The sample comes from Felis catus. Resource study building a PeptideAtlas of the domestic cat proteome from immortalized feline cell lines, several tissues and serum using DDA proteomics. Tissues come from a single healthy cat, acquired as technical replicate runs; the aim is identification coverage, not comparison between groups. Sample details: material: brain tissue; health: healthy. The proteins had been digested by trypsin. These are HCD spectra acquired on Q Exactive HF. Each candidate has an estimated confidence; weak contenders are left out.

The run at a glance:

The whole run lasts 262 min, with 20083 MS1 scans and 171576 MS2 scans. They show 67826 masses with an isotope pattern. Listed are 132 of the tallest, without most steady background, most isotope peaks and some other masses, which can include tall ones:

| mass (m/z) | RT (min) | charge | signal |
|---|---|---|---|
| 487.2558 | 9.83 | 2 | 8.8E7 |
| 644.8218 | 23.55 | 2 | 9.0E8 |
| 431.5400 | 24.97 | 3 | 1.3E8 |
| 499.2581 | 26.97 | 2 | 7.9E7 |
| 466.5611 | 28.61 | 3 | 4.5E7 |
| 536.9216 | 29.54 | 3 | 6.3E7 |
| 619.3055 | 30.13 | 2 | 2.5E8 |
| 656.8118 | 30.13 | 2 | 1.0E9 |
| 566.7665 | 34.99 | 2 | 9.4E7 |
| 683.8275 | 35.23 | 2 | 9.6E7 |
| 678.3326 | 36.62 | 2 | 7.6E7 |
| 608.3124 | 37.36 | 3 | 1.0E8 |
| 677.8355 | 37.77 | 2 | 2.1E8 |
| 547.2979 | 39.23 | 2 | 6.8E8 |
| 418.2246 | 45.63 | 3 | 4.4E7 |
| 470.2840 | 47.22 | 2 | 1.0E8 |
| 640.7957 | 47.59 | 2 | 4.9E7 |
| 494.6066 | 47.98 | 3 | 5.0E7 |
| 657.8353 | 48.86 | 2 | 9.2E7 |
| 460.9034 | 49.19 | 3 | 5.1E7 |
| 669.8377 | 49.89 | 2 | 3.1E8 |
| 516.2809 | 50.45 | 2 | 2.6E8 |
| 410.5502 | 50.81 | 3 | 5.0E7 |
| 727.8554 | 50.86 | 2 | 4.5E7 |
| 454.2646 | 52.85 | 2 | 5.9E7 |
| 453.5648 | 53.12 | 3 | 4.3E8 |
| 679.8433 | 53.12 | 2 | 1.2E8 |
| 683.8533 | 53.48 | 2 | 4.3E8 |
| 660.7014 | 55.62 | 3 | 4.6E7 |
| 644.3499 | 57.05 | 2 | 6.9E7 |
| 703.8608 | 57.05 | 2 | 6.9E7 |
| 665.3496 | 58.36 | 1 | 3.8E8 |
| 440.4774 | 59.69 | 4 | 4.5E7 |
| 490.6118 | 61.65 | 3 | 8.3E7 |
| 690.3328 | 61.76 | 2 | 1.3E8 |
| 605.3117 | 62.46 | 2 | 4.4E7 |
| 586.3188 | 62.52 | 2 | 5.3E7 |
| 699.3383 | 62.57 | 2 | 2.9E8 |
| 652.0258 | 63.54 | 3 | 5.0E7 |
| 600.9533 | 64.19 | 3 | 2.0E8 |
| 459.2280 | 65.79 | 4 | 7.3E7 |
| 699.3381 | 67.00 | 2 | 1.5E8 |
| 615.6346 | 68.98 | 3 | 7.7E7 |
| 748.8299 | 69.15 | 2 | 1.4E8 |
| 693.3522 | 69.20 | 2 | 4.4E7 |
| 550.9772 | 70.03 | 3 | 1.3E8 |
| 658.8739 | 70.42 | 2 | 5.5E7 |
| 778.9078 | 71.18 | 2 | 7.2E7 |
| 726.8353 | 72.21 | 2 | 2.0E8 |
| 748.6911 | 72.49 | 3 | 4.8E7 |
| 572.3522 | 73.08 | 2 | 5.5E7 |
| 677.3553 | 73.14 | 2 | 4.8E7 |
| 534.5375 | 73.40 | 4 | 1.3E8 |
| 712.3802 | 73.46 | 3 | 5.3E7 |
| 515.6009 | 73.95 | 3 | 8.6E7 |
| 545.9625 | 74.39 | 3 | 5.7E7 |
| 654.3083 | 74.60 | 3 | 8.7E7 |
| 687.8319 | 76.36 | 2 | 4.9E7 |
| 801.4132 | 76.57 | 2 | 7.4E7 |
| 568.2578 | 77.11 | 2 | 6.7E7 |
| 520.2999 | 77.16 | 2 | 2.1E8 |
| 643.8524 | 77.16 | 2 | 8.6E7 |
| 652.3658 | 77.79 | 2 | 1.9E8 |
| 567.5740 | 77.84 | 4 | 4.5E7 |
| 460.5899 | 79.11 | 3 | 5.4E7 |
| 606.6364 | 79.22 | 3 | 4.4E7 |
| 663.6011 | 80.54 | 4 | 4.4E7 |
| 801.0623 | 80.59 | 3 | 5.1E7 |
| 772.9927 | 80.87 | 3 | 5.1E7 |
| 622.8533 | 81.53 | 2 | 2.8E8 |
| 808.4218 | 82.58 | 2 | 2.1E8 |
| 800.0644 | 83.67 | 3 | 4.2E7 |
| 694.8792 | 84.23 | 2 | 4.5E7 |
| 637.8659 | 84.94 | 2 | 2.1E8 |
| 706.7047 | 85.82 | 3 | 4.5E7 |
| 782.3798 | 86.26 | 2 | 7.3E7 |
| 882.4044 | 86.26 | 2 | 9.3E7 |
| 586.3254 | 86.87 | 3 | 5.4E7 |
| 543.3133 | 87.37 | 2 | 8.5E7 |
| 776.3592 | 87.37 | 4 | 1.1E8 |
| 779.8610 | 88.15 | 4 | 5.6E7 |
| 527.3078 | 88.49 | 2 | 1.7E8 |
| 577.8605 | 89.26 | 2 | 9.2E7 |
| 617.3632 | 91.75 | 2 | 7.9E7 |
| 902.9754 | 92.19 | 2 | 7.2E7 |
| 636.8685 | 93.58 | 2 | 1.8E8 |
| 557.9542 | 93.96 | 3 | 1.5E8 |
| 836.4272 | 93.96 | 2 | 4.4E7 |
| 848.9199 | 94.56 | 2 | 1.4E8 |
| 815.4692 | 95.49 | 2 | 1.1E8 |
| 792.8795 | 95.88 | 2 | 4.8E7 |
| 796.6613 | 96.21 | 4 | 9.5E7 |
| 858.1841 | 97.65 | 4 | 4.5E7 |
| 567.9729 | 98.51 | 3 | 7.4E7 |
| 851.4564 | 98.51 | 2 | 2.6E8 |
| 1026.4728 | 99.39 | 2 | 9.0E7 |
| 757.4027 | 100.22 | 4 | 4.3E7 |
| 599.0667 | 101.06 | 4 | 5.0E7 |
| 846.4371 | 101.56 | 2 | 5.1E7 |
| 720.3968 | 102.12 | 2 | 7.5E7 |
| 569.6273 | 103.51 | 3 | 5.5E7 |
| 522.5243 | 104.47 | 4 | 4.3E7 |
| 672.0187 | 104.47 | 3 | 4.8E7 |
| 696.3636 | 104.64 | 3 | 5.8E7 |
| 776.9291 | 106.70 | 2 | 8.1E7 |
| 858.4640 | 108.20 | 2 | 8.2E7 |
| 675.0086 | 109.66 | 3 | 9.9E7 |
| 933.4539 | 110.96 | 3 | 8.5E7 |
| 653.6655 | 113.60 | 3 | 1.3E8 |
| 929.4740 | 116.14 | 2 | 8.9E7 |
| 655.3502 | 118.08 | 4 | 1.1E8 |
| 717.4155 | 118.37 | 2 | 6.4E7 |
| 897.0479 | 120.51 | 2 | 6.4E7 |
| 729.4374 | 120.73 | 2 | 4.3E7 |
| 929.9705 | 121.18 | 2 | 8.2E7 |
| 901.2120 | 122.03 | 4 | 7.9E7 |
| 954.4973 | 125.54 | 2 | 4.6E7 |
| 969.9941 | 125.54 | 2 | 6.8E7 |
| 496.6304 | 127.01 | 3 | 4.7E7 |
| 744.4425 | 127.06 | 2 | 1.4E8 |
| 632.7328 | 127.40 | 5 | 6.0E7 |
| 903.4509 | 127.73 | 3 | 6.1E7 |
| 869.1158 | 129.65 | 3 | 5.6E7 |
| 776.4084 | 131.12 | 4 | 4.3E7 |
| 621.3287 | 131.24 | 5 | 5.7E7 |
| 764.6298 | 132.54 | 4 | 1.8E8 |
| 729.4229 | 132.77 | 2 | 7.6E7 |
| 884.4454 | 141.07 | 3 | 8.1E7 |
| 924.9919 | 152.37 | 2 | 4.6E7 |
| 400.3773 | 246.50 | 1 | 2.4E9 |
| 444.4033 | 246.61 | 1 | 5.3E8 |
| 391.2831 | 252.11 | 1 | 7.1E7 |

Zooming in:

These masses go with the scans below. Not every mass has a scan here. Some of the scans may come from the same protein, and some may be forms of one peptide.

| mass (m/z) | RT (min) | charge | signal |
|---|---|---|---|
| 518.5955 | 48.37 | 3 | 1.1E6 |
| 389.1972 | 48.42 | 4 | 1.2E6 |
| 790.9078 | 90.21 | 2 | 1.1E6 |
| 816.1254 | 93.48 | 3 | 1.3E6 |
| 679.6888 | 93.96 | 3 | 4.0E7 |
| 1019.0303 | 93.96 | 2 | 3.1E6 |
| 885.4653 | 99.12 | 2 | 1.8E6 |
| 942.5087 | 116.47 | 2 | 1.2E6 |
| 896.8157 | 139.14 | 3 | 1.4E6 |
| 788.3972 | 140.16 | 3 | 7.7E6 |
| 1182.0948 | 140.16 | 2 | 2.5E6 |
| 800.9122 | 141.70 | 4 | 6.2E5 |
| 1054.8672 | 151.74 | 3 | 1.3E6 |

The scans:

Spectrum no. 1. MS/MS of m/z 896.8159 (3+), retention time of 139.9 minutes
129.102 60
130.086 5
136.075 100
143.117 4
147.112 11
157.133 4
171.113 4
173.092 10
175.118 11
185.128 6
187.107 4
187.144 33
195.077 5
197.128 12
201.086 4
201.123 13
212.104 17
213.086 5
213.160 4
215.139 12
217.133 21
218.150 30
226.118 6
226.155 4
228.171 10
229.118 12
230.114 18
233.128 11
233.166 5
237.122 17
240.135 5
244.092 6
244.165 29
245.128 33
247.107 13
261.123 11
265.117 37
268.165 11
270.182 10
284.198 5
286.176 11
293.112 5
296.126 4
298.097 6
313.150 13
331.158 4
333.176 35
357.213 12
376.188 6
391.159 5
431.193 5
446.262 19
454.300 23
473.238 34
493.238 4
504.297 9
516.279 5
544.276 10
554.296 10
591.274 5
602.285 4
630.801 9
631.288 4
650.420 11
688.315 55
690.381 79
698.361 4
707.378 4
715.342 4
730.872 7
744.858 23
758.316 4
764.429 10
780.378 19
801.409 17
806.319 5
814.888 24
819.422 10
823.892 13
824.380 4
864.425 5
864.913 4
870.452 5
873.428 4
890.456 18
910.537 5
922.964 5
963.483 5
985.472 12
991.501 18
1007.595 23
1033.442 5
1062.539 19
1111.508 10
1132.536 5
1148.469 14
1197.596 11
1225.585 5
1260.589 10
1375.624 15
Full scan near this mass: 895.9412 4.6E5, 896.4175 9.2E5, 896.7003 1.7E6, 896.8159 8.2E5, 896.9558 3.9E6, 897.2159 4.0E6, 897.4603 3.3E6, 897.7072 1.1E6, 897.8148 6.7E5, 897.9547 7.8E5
Matched peaks: 129.102 -> y1-H2O | 130.086 -> y1-NH3 | 136.075 -> imm(Y) | 147.112 -> y1 | 187.144 -> a2 | 197.128 -> b2-H2O | 215.139 -> b2 | 226.155 -> y2-H2O | 244.165 -> y2 | 270.182 -> int VLG | 284.198 -> a3 | 313.150 -> int SDK-H2O | 331.158 -> int SDK | 357.213 -> int DKL | 454.300 -> y4 | 473.238 -> int EMVL | 504.297 -> y9(2+) | 544.276 -> b5-H2O | 554.296 -> int PPYPV | 591.274 -> int PYSDK | 650.420 -> y6 | 910.537 -> y8 | 1007.595 -> y9
Candidate: TIPYSDKLFEMVLGSPPYPVPLPK, 0.90
Protein: MICOS complex subunit MIC60 (IMMT, A0ABI7VZU1)

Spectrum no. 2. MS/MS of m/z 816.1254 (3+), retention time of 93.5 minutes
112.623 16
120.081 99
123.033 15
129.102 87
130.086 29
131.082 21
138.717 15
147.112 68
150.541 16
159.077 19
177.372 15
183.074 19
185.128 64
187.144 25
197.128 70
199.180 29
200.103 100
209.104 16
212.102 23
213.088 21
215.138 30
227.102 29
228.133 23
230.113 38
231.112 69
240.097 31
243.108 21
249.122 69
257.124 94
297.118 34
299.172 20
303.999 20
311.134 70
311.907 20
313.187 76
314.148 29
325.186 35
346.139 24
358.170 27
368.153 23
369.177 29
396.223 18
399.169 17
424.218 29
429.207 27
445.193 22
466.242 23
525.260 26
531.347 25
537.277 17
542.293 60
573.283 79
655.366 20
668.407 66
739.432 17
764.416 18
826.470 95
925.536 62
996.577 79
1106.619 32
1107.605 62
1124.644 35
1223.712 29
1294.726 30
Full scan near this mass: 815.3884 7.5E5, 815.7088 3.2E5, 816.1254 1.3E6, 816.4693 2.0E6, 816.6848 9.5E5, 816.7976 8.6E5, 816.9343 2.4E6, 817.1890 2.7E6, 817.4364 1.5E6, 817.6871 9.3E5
Matched peaks: 129.102 -> y1-H2O | 130.086 -> y1-NH3 | 147.112 -> y1 | 187.144 -> y3(2+) | 197.128 -> b2-H2O | 215.138 -> b2 | 257.124 -> int NAA | 299.172 -> int AVQ | 313.187 -> int QAI | 325.186 -> b3-H2O | 358.170 -> int TQQ | 429.207 -> int TQQA | 525.260 -> b5-NH3 | 531.347 -> y5 | 542.293 -> b5 | 655.366 -> b6 | 668.407 -> y6 | 739.432 -> y7 | 826.470 -> y8 | 925.536 -> y9 | 996.577 -> y10 | 1106.619 -> y11-H2O | 1107.605 -> y11-NH3 | 1124.644 -> y11 | 1223.712 -> y12 | 1294.726 -> y13
Candidate: ITQQAIIAQNAAVQAVSAHASILK, 0.99
Protein: MICOS complex subunit MIC60 (IMMT, A0ABI7VZU1)

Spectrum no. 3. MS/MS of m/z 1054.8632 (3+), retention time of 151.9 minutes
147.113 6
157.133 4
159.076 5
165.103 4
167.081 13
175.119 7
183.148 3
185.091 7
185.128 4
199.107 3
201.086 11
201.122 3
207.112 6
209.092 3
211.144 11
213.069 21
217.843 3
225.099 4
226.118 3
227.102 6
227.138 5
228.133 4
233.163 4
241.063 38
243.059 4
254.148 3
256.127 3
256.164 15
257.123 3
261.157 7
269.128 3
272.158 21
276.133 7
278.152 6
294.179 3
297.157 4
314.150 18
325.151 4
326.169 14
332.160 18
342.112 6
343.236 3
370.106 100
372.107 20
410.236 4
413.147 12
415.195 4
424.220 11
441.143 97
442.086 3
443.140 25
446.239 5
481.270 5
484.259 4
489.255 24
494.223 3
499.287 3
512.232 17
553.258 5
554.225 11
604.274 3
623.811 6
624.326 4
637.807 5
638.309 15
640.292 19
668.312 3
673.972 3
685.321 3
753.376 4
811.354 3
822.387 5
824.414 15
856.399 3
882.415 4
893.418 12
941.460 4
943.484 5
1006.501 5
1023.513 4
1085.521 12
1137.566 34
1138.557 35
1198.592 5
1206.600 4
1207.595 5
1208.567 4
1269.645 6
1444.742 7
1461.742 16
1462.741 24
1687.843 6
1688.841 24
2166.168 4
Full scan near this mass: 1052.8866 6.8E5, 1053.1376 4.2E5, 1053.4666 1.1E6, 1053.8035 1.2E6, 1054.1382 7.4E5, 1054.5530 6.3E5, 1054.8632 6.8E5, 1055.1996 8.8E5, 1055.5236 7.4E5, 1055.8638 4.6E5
Matched peaks: 147.113 -> y1 | 159.076 -> b2 | 254.148 -> b3-H2O | 261.157 -> y2 | 272.158 -> b3 | 410.236 -> b5-H2O | 424.220 -> y3 | 481.270 -> b6-H2O | 499.287 -> b6 | 553.258 -> y4 | 640.292 -> y5 | 753.376 -> y6 | 824.414 -> y7 | 1085.521 -> y9 | 1198.592 -> y10 | 1206.600 -> b13-NH3 | 1207.595 -> b13-NH3 13C | 1269.645 -> y11
Candidate: SALVGAPLDADVNEEGVQQALNFALSEYNK, 0.90
Protein: Cystatin C (CST3, D5MTH1)

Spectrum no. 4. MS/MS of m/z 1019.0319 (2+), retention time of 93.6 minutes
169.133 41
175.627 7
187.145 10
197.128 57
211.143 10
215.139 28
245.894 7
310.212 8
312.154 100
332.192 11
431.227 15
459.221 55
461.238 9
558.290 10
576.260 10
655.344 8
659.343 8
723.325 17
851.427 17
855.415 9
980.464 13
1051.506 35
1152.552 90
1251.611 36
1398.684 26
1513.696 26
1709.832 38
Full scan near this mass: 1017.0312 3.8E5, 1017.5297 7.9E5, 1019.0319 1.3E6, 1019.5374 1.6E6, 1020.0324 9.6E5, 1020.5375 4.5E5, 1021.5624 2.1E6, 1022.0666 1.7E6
Matched peaks: 187.145 -> a2 | 197.128 -> b2-H2O | 211.143 -> int LP | 215.139 -> b2 | 310.212 -> b3-H2O | 312.154 -> int PVD | 332.192 -> y3 | 459.221 -> int PVDF | 461.238 -> y4 | 558.290 -> int PVDFV | 576.260 -> y5 | 723.325 -> y6 | 851.427 -> y7 | 855.415 -> y15(2+) | 980.464 -> y8 | 1051.506 -> y9 | 1152.552 -> y10 | 1251.611 -> y11 | 1398.684 -> y12 | 1513.696 -> y13 | 1709.832 -> y15
Candidate: ITLPVDFVTAEKFDENAK, 0.99
Protein: Phosphoglycerate kinase (PGK1, A0ABI7VS79)

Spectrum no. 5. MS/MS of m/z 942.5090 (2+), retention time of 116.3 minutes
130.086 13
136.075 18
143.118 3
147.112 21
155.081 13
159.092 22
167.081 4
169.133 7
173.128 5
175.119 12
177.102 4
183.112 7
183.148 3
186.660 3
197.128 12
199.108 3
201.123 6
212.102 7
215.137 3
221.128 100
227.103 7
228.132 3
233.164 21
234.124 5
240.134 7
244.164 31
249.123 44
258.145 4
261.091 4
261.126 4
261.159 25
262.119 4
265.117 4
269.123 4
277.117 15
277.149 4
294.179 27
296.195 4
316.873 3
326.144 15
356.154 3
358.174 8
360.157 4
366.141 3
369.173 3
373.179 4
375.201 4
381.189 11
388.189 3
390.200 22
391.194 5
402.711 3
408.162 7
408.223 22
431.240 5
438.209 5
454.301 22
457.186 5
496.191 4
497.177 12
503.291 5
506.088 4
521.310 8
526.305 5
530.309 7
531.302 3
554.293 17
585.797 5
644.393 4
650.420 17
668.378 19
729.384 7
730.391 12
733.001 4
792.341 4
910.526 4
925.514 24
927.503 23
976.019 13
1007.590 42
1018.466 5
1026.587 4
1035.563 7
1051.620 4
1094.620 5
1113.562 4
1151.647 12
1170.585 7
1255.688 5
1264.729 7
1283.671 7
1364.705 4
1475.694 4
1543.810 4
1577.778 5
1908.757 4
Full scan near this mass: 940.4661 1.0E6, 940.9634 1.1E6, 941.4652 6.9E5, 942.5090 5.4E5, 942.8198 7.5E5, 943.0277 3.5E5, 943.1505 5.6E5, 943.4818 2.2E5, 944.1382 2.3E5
Relative to scan 1, this peptide measures about 804.42 Da lighter. The peaks in common include scan 1's y1, y2, y4, y6, y8 and y9.
Matched peaks: 130.086 -> y1-NH3 | 136.075 -> imm(Y) | 147.112 -> y1 | 233.164 -> a2 | 240.134 -> int LGS-H2O | 244.164 -> y2 | 258.145 -> int LGS | 261.159 -> b2 | 294.179 -> int PVP | 358.174 -> int PPY | 360.157 -> int EMV | 390.200 -> b3 | 454.301 -> y4 | 554.293 -> int PPYPV | 650.420 -> y6 | 910.526 -> y8 | 1007.590 -> y9 | 1094.620 -> y10 | 1151.647 -> y11 | 1264.729 -> y12
Candidate: LFEMVLGSPPYPVPLPK, 0.99
Protein: MICOS complex subunit MIC60 (IMMT, A0ABI7VZU1)

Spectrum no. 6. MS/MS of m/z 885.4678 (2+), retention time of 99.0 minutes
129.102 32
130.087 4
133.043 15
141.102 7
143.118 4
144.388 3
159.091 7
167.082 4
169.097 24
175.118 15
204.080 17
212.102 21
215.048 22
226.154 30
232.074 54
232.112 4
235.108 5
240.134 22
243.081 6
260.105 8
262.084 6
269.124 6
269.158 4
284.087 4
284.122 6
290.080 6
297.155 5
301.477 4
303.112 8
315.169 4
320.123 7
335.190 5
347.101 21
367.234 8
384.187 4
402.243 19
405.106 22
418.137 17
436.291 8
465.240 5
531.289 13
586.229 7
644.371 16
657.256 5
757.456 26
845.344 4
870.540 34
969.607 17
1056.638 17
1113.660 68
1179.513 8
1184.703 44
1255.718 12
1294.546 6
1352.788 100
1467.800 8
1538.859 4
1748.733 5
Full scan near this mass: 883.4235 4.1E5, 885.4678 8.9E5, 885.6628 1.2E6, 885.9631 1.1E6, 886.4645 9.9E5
Matched peaks: 133.043 -> imm(C(cam)) | 141.102 -> int PA-CO | 169.097 -> int PA | 175.118 -> y1 | 204.080 -> a2 | 232.074 -> b2 | 240.134 -> int PAA | 284.122 -> int ADP | 297.155 -> int PAAG | 303.112 -> b3 | 347.101 -> int C(cam)AD | 384.187 -> int PAAGS | 402.243 -> y3 | 418.137 -> b4 | 531.289 -> y4 | 586.229 -> b6 | 644.371 -> y5 | 657.256 -> b7 | 757.456 -> y6 | 870.540 -> y7 | 969.607 -> y8 | 1056.638 -> y9 | 1113.660 -> y10 | 1184.703 -> y11 | 1352.788 -> y13 | 1467.800 -> y14 | 1538.859 -> y15
Candidate: AC(cam)ADPAAGSVILLENLR, 0.99
Protein: Phosphoglycerate kinase (PGK1, A0ABI7VS79)

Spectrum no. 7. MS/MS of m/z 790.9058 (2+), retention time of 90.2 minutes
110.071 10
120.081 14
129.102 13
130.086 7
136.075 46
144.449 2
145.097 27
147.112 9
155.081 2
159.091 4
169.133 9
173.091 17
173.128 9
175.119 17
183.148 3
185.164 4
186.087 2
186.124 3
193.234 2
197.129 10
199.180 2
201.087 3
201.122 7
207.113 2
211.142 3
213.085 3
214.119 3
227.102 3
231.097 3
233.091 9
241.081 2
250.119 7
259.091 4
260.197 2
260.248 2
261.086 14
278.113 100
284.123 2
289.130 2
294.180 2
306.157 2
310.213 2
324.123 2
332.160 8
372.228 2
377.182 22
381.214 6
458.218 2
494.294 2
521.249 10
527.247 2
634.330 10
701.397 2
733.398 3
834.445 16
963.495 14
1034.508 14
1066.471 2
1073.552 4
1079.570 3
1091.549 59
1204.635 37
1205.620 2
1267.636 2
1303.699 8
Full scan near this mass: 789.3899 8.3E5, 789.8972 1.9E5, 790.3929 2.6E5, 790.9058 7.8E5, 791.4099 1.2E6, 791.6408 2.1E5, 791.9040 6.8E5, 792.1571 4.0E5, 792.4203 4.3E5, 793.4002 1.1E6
Matched peaks: 136.075 -> imm(Y) | 173.091 -> int AE-CO | 173.128 -> int TV-CO | 175.119 -> y1 | 186.124 -> int NV-CO | 201.087 -> int AE | 201.122 -> int TV | 213.085 -> int ET-H2O | 214.119 -> int NV | 231.097 -> int ET | 250.119 -> a2 | 261.086 -> b2-NH3 | 278.113 -> b2 | 289.130 -> y2-NH3 | 306.157 -> y2 | 377.182 -> b3 | 521.249 -> y4 | 634.330 -> y5 | 733.398 -> y6 | 834.445 -> y7 | 963.495 -> y8 | 1073.552 -> y10-H2O | 1091.549 -> y10 | 1204.635 -> y11 | 1303.699 -> y12
Candidate: YNVLGAETVISQMR, 0.99
Protein: Uncharacterized protein (HNRNPUL2, A0ABI7YLJ9)

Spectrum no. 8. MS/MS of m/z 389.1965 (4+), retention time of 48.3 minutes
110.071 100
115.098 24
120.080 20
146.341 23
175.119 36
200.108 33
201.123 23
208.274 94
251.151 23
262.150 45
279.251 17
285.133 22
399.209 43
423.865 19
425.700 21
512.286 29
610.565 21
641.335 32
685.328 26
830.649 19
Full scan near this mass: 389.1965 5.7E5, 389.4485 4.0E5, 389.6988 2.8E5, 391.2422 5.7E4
Matched peaks: 110.071 -> imm(H) | 120.080 -> imm(F) | 175.119 -> y1 | 200.108 -> y3(2+) | 201.123 -> int TV | 251.151 -> int LH | 262.150 -> y2 | 285.133 -> int HF | 399.209 -> y3 | 641.335 -> y5 | 685.328 -> b6
Candidate: ALHFDTVEEIHSR, 0.99
Protein: Serpin domain-containing protein (SERPINB1, A0ABI7ZJH1)

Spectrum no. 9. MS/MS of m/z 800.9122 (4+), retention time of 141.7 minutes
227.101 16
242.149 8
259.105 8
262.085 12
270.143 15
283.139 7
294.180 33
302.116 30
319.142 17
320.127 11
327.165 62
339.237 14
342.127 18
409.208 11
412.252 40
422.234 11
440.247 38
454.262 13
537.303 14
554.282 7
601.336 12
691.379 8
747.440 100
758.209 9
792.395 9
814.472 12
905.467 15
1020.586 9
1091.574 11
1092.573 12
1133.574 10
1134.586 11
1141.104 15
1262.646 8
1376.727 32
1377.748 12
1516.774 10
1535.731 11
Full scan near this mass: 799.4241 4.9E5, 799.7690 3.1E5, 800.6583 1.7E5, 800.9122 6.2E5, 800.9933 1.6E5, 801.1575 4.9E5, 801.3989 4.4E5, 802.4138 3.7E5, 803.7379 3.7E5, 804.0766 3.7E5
Matched peaks: 270.143 -> int PAT | 294.180 -> y2 | 302.116 -> b3-H2O | 320.127 -> b3 | 327.165 -> int PATG | 339.237 -> int PLK | 342.127 -> int PED | 409.208 -> y3 | 440.247 -> int PATGI | 454.262 -> int PLKD | 537.303 -> y4 | 554.282 -> int PEDVL | 601.336 -> int PLKDF | 747.440 -> y6 | 1092.573 -> y20(2+) | 1141.104 -> y21(2+) | 1376.727 -> y13
Candidate: SMTC(cam)PATGIPEDVLTHIGEVASSVPLKDFK isolated at M+1, 0.90
Protein: oxoglutarate dehydrogenase (succinyl-transferring) (OGDHL, A0ABI7WQU9)

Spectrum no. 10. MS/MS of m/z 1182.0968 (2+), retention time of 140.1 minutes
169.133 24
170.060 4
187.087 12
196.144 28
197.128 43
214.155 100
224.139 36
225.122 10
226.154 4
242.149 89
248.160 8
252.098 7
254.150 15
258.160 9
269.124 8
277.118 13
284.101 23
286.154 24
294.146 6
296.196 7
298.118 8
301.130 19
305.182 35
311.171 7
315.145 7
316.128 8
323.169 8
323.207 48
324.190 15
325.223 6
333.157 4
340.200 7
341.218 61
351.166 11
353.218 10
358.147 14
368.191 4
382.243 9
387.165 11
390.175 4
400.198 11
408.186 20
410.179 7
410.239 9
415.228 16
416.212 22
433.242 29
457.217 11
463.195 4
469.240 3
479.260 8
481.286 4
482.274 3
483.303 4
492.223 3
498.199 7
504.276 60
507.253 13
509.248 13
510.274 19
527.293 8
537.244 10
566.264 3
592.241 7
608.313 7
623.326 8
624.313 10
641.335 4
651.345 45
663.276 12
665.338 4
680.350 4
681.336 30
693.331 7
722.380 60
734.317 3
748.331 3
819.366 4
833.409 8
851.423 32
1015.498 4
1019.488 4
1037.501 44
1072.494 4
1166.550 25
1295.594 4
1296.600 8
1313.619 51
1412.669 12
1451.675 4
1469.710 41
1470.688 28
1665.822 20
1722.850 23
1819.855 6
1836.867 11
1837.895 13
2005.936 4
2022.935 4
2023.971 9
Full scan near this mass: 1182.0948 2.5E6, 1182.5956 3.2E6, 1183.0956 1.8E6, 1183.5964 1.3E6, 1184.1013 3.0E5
Matched peaks: 169.133 -> int PV-CO | 197.128 -> int PV | 214.155 -> a2 | 224.139 -> b2-H2O | 225.122 -> b2-NH3 | 242.149 -> b2 | 248.160 -> y2 | 254.150 -> int GPV | 258.160 -> int VW-CO | 269.124 -> int NGP | 277.118 -> int FE | 286.154 -> int VW | 298.118 -> int EW-H2O | 301.130 -> int WN | 305.182 -> y3 | 311.171 -> int GPVG | 316.128 -> int EW | 323.207 -> b3-H2O | 324.190 -> b3-NH3 | 341.218 -> b3 | 353.218 -> int PVGV | 358.147 -> int WNG | 368.191 -> int NGPV | 387.165 -> int WEA | 400.198 -> int VWN | 415.228 -> y4-H2O | 416.212 -> y4-NH3 | 433.242 -> y4 | 457.217 -> int VWNG | 463.195 -> int FEW | 504.276 -> y5 | 510.274 -> b4-NH3 | 527.293 -> b4 | 592.241 -> int FEWE | 623.326 -> b5-H2O | 624.313 -> b5-NH3 | 641.335 -> b5 | 651.345 -> y6 | 680.350 -> b6-H2O | 681.336 -> b6-NH3 | 722.380 -> y7 | 833.409 -> y15(2+) | 851.423 -> y8 | 1019.488 -> y9-H2O | 1037.501 -> y9 | 1166.550 -> y10 | 1295.594 -> y11-H2O | 1296.600 -> y11-NH3 | 1313.619 -> y11 | 1412.669 -> y12 | 1451.675 -> y13-H2O | 1469.710 -> y13 | 1665.822 -> y15 | 1722.850 -> y16 | 1819.855 -> y17-NH3 | 1836.867 -> y17 | 2005.936 -> y18-NH3 | 2022.935 -> y18
Candidate: QIVWNGPVGVFEWEAFAQGTK, 0.99
Protein: Phosphoglycerate kinase (PGK1, A0ABI7VS79)

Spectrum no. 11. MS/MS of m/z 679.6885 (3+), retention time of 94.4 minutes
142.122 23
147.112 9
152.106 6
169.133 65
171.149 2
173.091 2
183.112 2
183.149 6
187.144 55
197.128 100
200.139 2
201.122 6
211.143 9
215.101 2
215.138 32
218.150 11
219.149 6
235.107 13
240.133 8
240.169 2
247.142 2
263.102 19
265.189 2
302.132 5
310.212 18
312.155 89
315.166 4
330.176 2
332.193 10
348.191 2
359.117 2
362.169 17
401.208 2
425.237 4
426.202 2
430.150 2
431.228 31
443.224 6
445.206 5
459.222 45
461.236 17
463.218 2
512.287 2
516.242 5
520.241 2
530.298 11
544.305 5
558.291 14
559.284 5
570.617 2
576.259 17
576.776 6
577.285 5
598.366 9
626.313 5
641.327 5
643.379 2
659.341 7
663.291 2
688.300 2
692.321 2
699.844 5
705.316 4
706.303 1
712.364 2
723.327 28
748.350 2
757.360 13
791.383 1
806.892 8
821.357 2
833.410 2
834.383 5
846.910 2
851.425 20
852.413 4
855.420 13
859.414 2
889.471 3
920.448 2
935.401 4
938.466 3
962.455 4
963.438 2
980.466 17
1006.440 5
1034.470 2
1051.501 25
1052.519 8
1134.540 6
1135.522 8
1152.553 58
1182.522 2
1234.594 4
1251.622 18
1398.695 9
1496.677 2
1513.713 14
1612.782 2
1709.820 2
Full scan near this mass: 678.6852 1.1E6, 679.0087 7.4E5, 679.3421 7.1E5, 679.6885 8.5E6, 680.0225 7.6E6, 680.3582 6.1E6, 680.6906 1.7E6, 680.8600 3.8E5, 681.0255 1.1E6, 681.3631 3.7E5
The same neutral mass as scan 4, in a different charge state. Shared peaks include that scan's y8, y9, y10, y11, y12, y13, y15 and y15(2+).
Matched peaks: 147.112 -> y1 | 173.091 -> int TA | 183.149 -> int LP-CO | 187.144 -> a2 | 197.128 -> b2-H2O | 200.139 -> y2-H2O | 201.122 -> y2-NH3 | 211.143 -> int LP | 215.101 -> int VD | 215.138 -> b2 | 218.150 -> y2 | 219.149 -> int FV-CO | 235.107 -> int DF-CO | 247.142 -> int FV | 263.102 -> int DF | 302.132 -> int TAE | 310.212 -> b3-H2O | 312.155 -> int PVD | 315.166 -> y3-NH3 | 332.193 -> y3 | 348.191 -> int FVT | 359.117 -> int DEN | 362.169 -> y6(2+) | 425.237 -> int LPVD | 443.224 -> y4-H2O | 459.222 -> int PVDF | 461.236 -> y4 | 463.218 -> int DFVT | 520.241 -> int EKFD | 558.291 -> int PVDFV | 570.617 -> y15(3+) | 576.259 -> y5 | 576.776 -> y10(2+) | 626.313 -> y11(2+) | 659.341 -> int PVDFVT | 699.844 -> y12(2+) | 705.316 -> y6-H2O | 706.303 -> y6-NH3 | 723.327 -> y6 | 748.350 -> y13-H2O(2+) | 757.360 -> y13(2+) | 806.892 -> y14(2+) | 833.410 -> y7-H2O | 846.910 -> y15-NH3(2+) | 851.425 -> y7 | 855.420 -> y15(2+) | 962.455 -> y8-H2O | 963.438 -> y8-NH3 | 980.466 -> y8 | 1034.470 -> y9-NH3 | 1051.501 -> y9 | 1134.540 -> y10-H2O | 1135.522 -> y10-NH3 | 1152.553 -> y10 | 1234.594 -> y11-NH3 | 1251.622 -> y11 | 1398.695 -> y12 | 1496.677 -> y13-NH3 | 1513.713 -> y13 | 1612.782 -> y14 | 1709.820 -> y15
Candidate: ITLPVDFVTAEKFDENAK, 0.99
Protein: Phosphoglycerate kinase (PGK1, A0ABI7VS79)

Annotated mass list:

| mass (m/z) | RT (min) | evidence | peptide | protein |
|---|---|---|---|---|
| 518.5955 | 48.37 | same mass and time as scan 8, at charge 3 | ALHFDTVEEIHSR | SERPINB1 |
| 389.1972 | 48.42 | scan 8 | ALHFDTVEEIHSR | SERPINB1 |
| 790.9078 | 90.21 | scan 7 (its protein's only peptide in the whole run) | YNVLGAETVISQMR | HNRNPUL2 (rests on one peptide) |
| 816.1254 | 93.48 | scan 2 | ITQQAIIAQNAAVQAVSAHASILK | IMMT |
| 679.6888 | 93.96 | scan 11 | ITLPVDFVTAEKFDENAK | PGK1 |
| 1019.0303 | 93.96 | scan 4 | ITLPVDFVTAEKFDENAK | PGK1 |
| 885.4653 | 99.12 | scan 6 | AC(cam)ADPAAGSVILLENLR | PGK1 |
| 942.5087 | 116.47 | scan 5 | LFEMVLGSPPYPVPLPK | IMMT |
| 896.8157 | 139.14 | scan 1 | TIPYSDKLFEMVLGSPPYPVPLPK | IMMT |
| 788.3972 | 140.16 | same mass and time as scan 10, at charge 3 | QIVWNGPVGVFEWEAFAQGTK | PGK1 |
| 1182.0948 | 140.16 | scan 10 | QIVWNGPVGVFEWEAFAQGTK | PGK1 |
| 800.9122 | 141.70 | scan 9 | SMTC(cam)PATGIPEDVLTHIGEVASSVPLKDFK isolated at M+1 | OGDHL |
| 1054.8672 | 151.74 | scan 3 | SALVGAPLDADVNEEGVQQALNFALSEYNK | CST3 |

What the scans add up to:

- Scans 1, 2 and 5: 3 peptides of MICOS complex subunit MIC60 (IMMT, A0ABI7VZU1). These scans cover residues 78-101 and 233-256 of its 757 residues.
- Scans 4, 6, 10 and 11: 3 peptides of Phosphoglycerate kinase (PGK1, A0ABI7VS79). These scans cover residues 107-123, 280-297 and 333-353 of its 417 residues.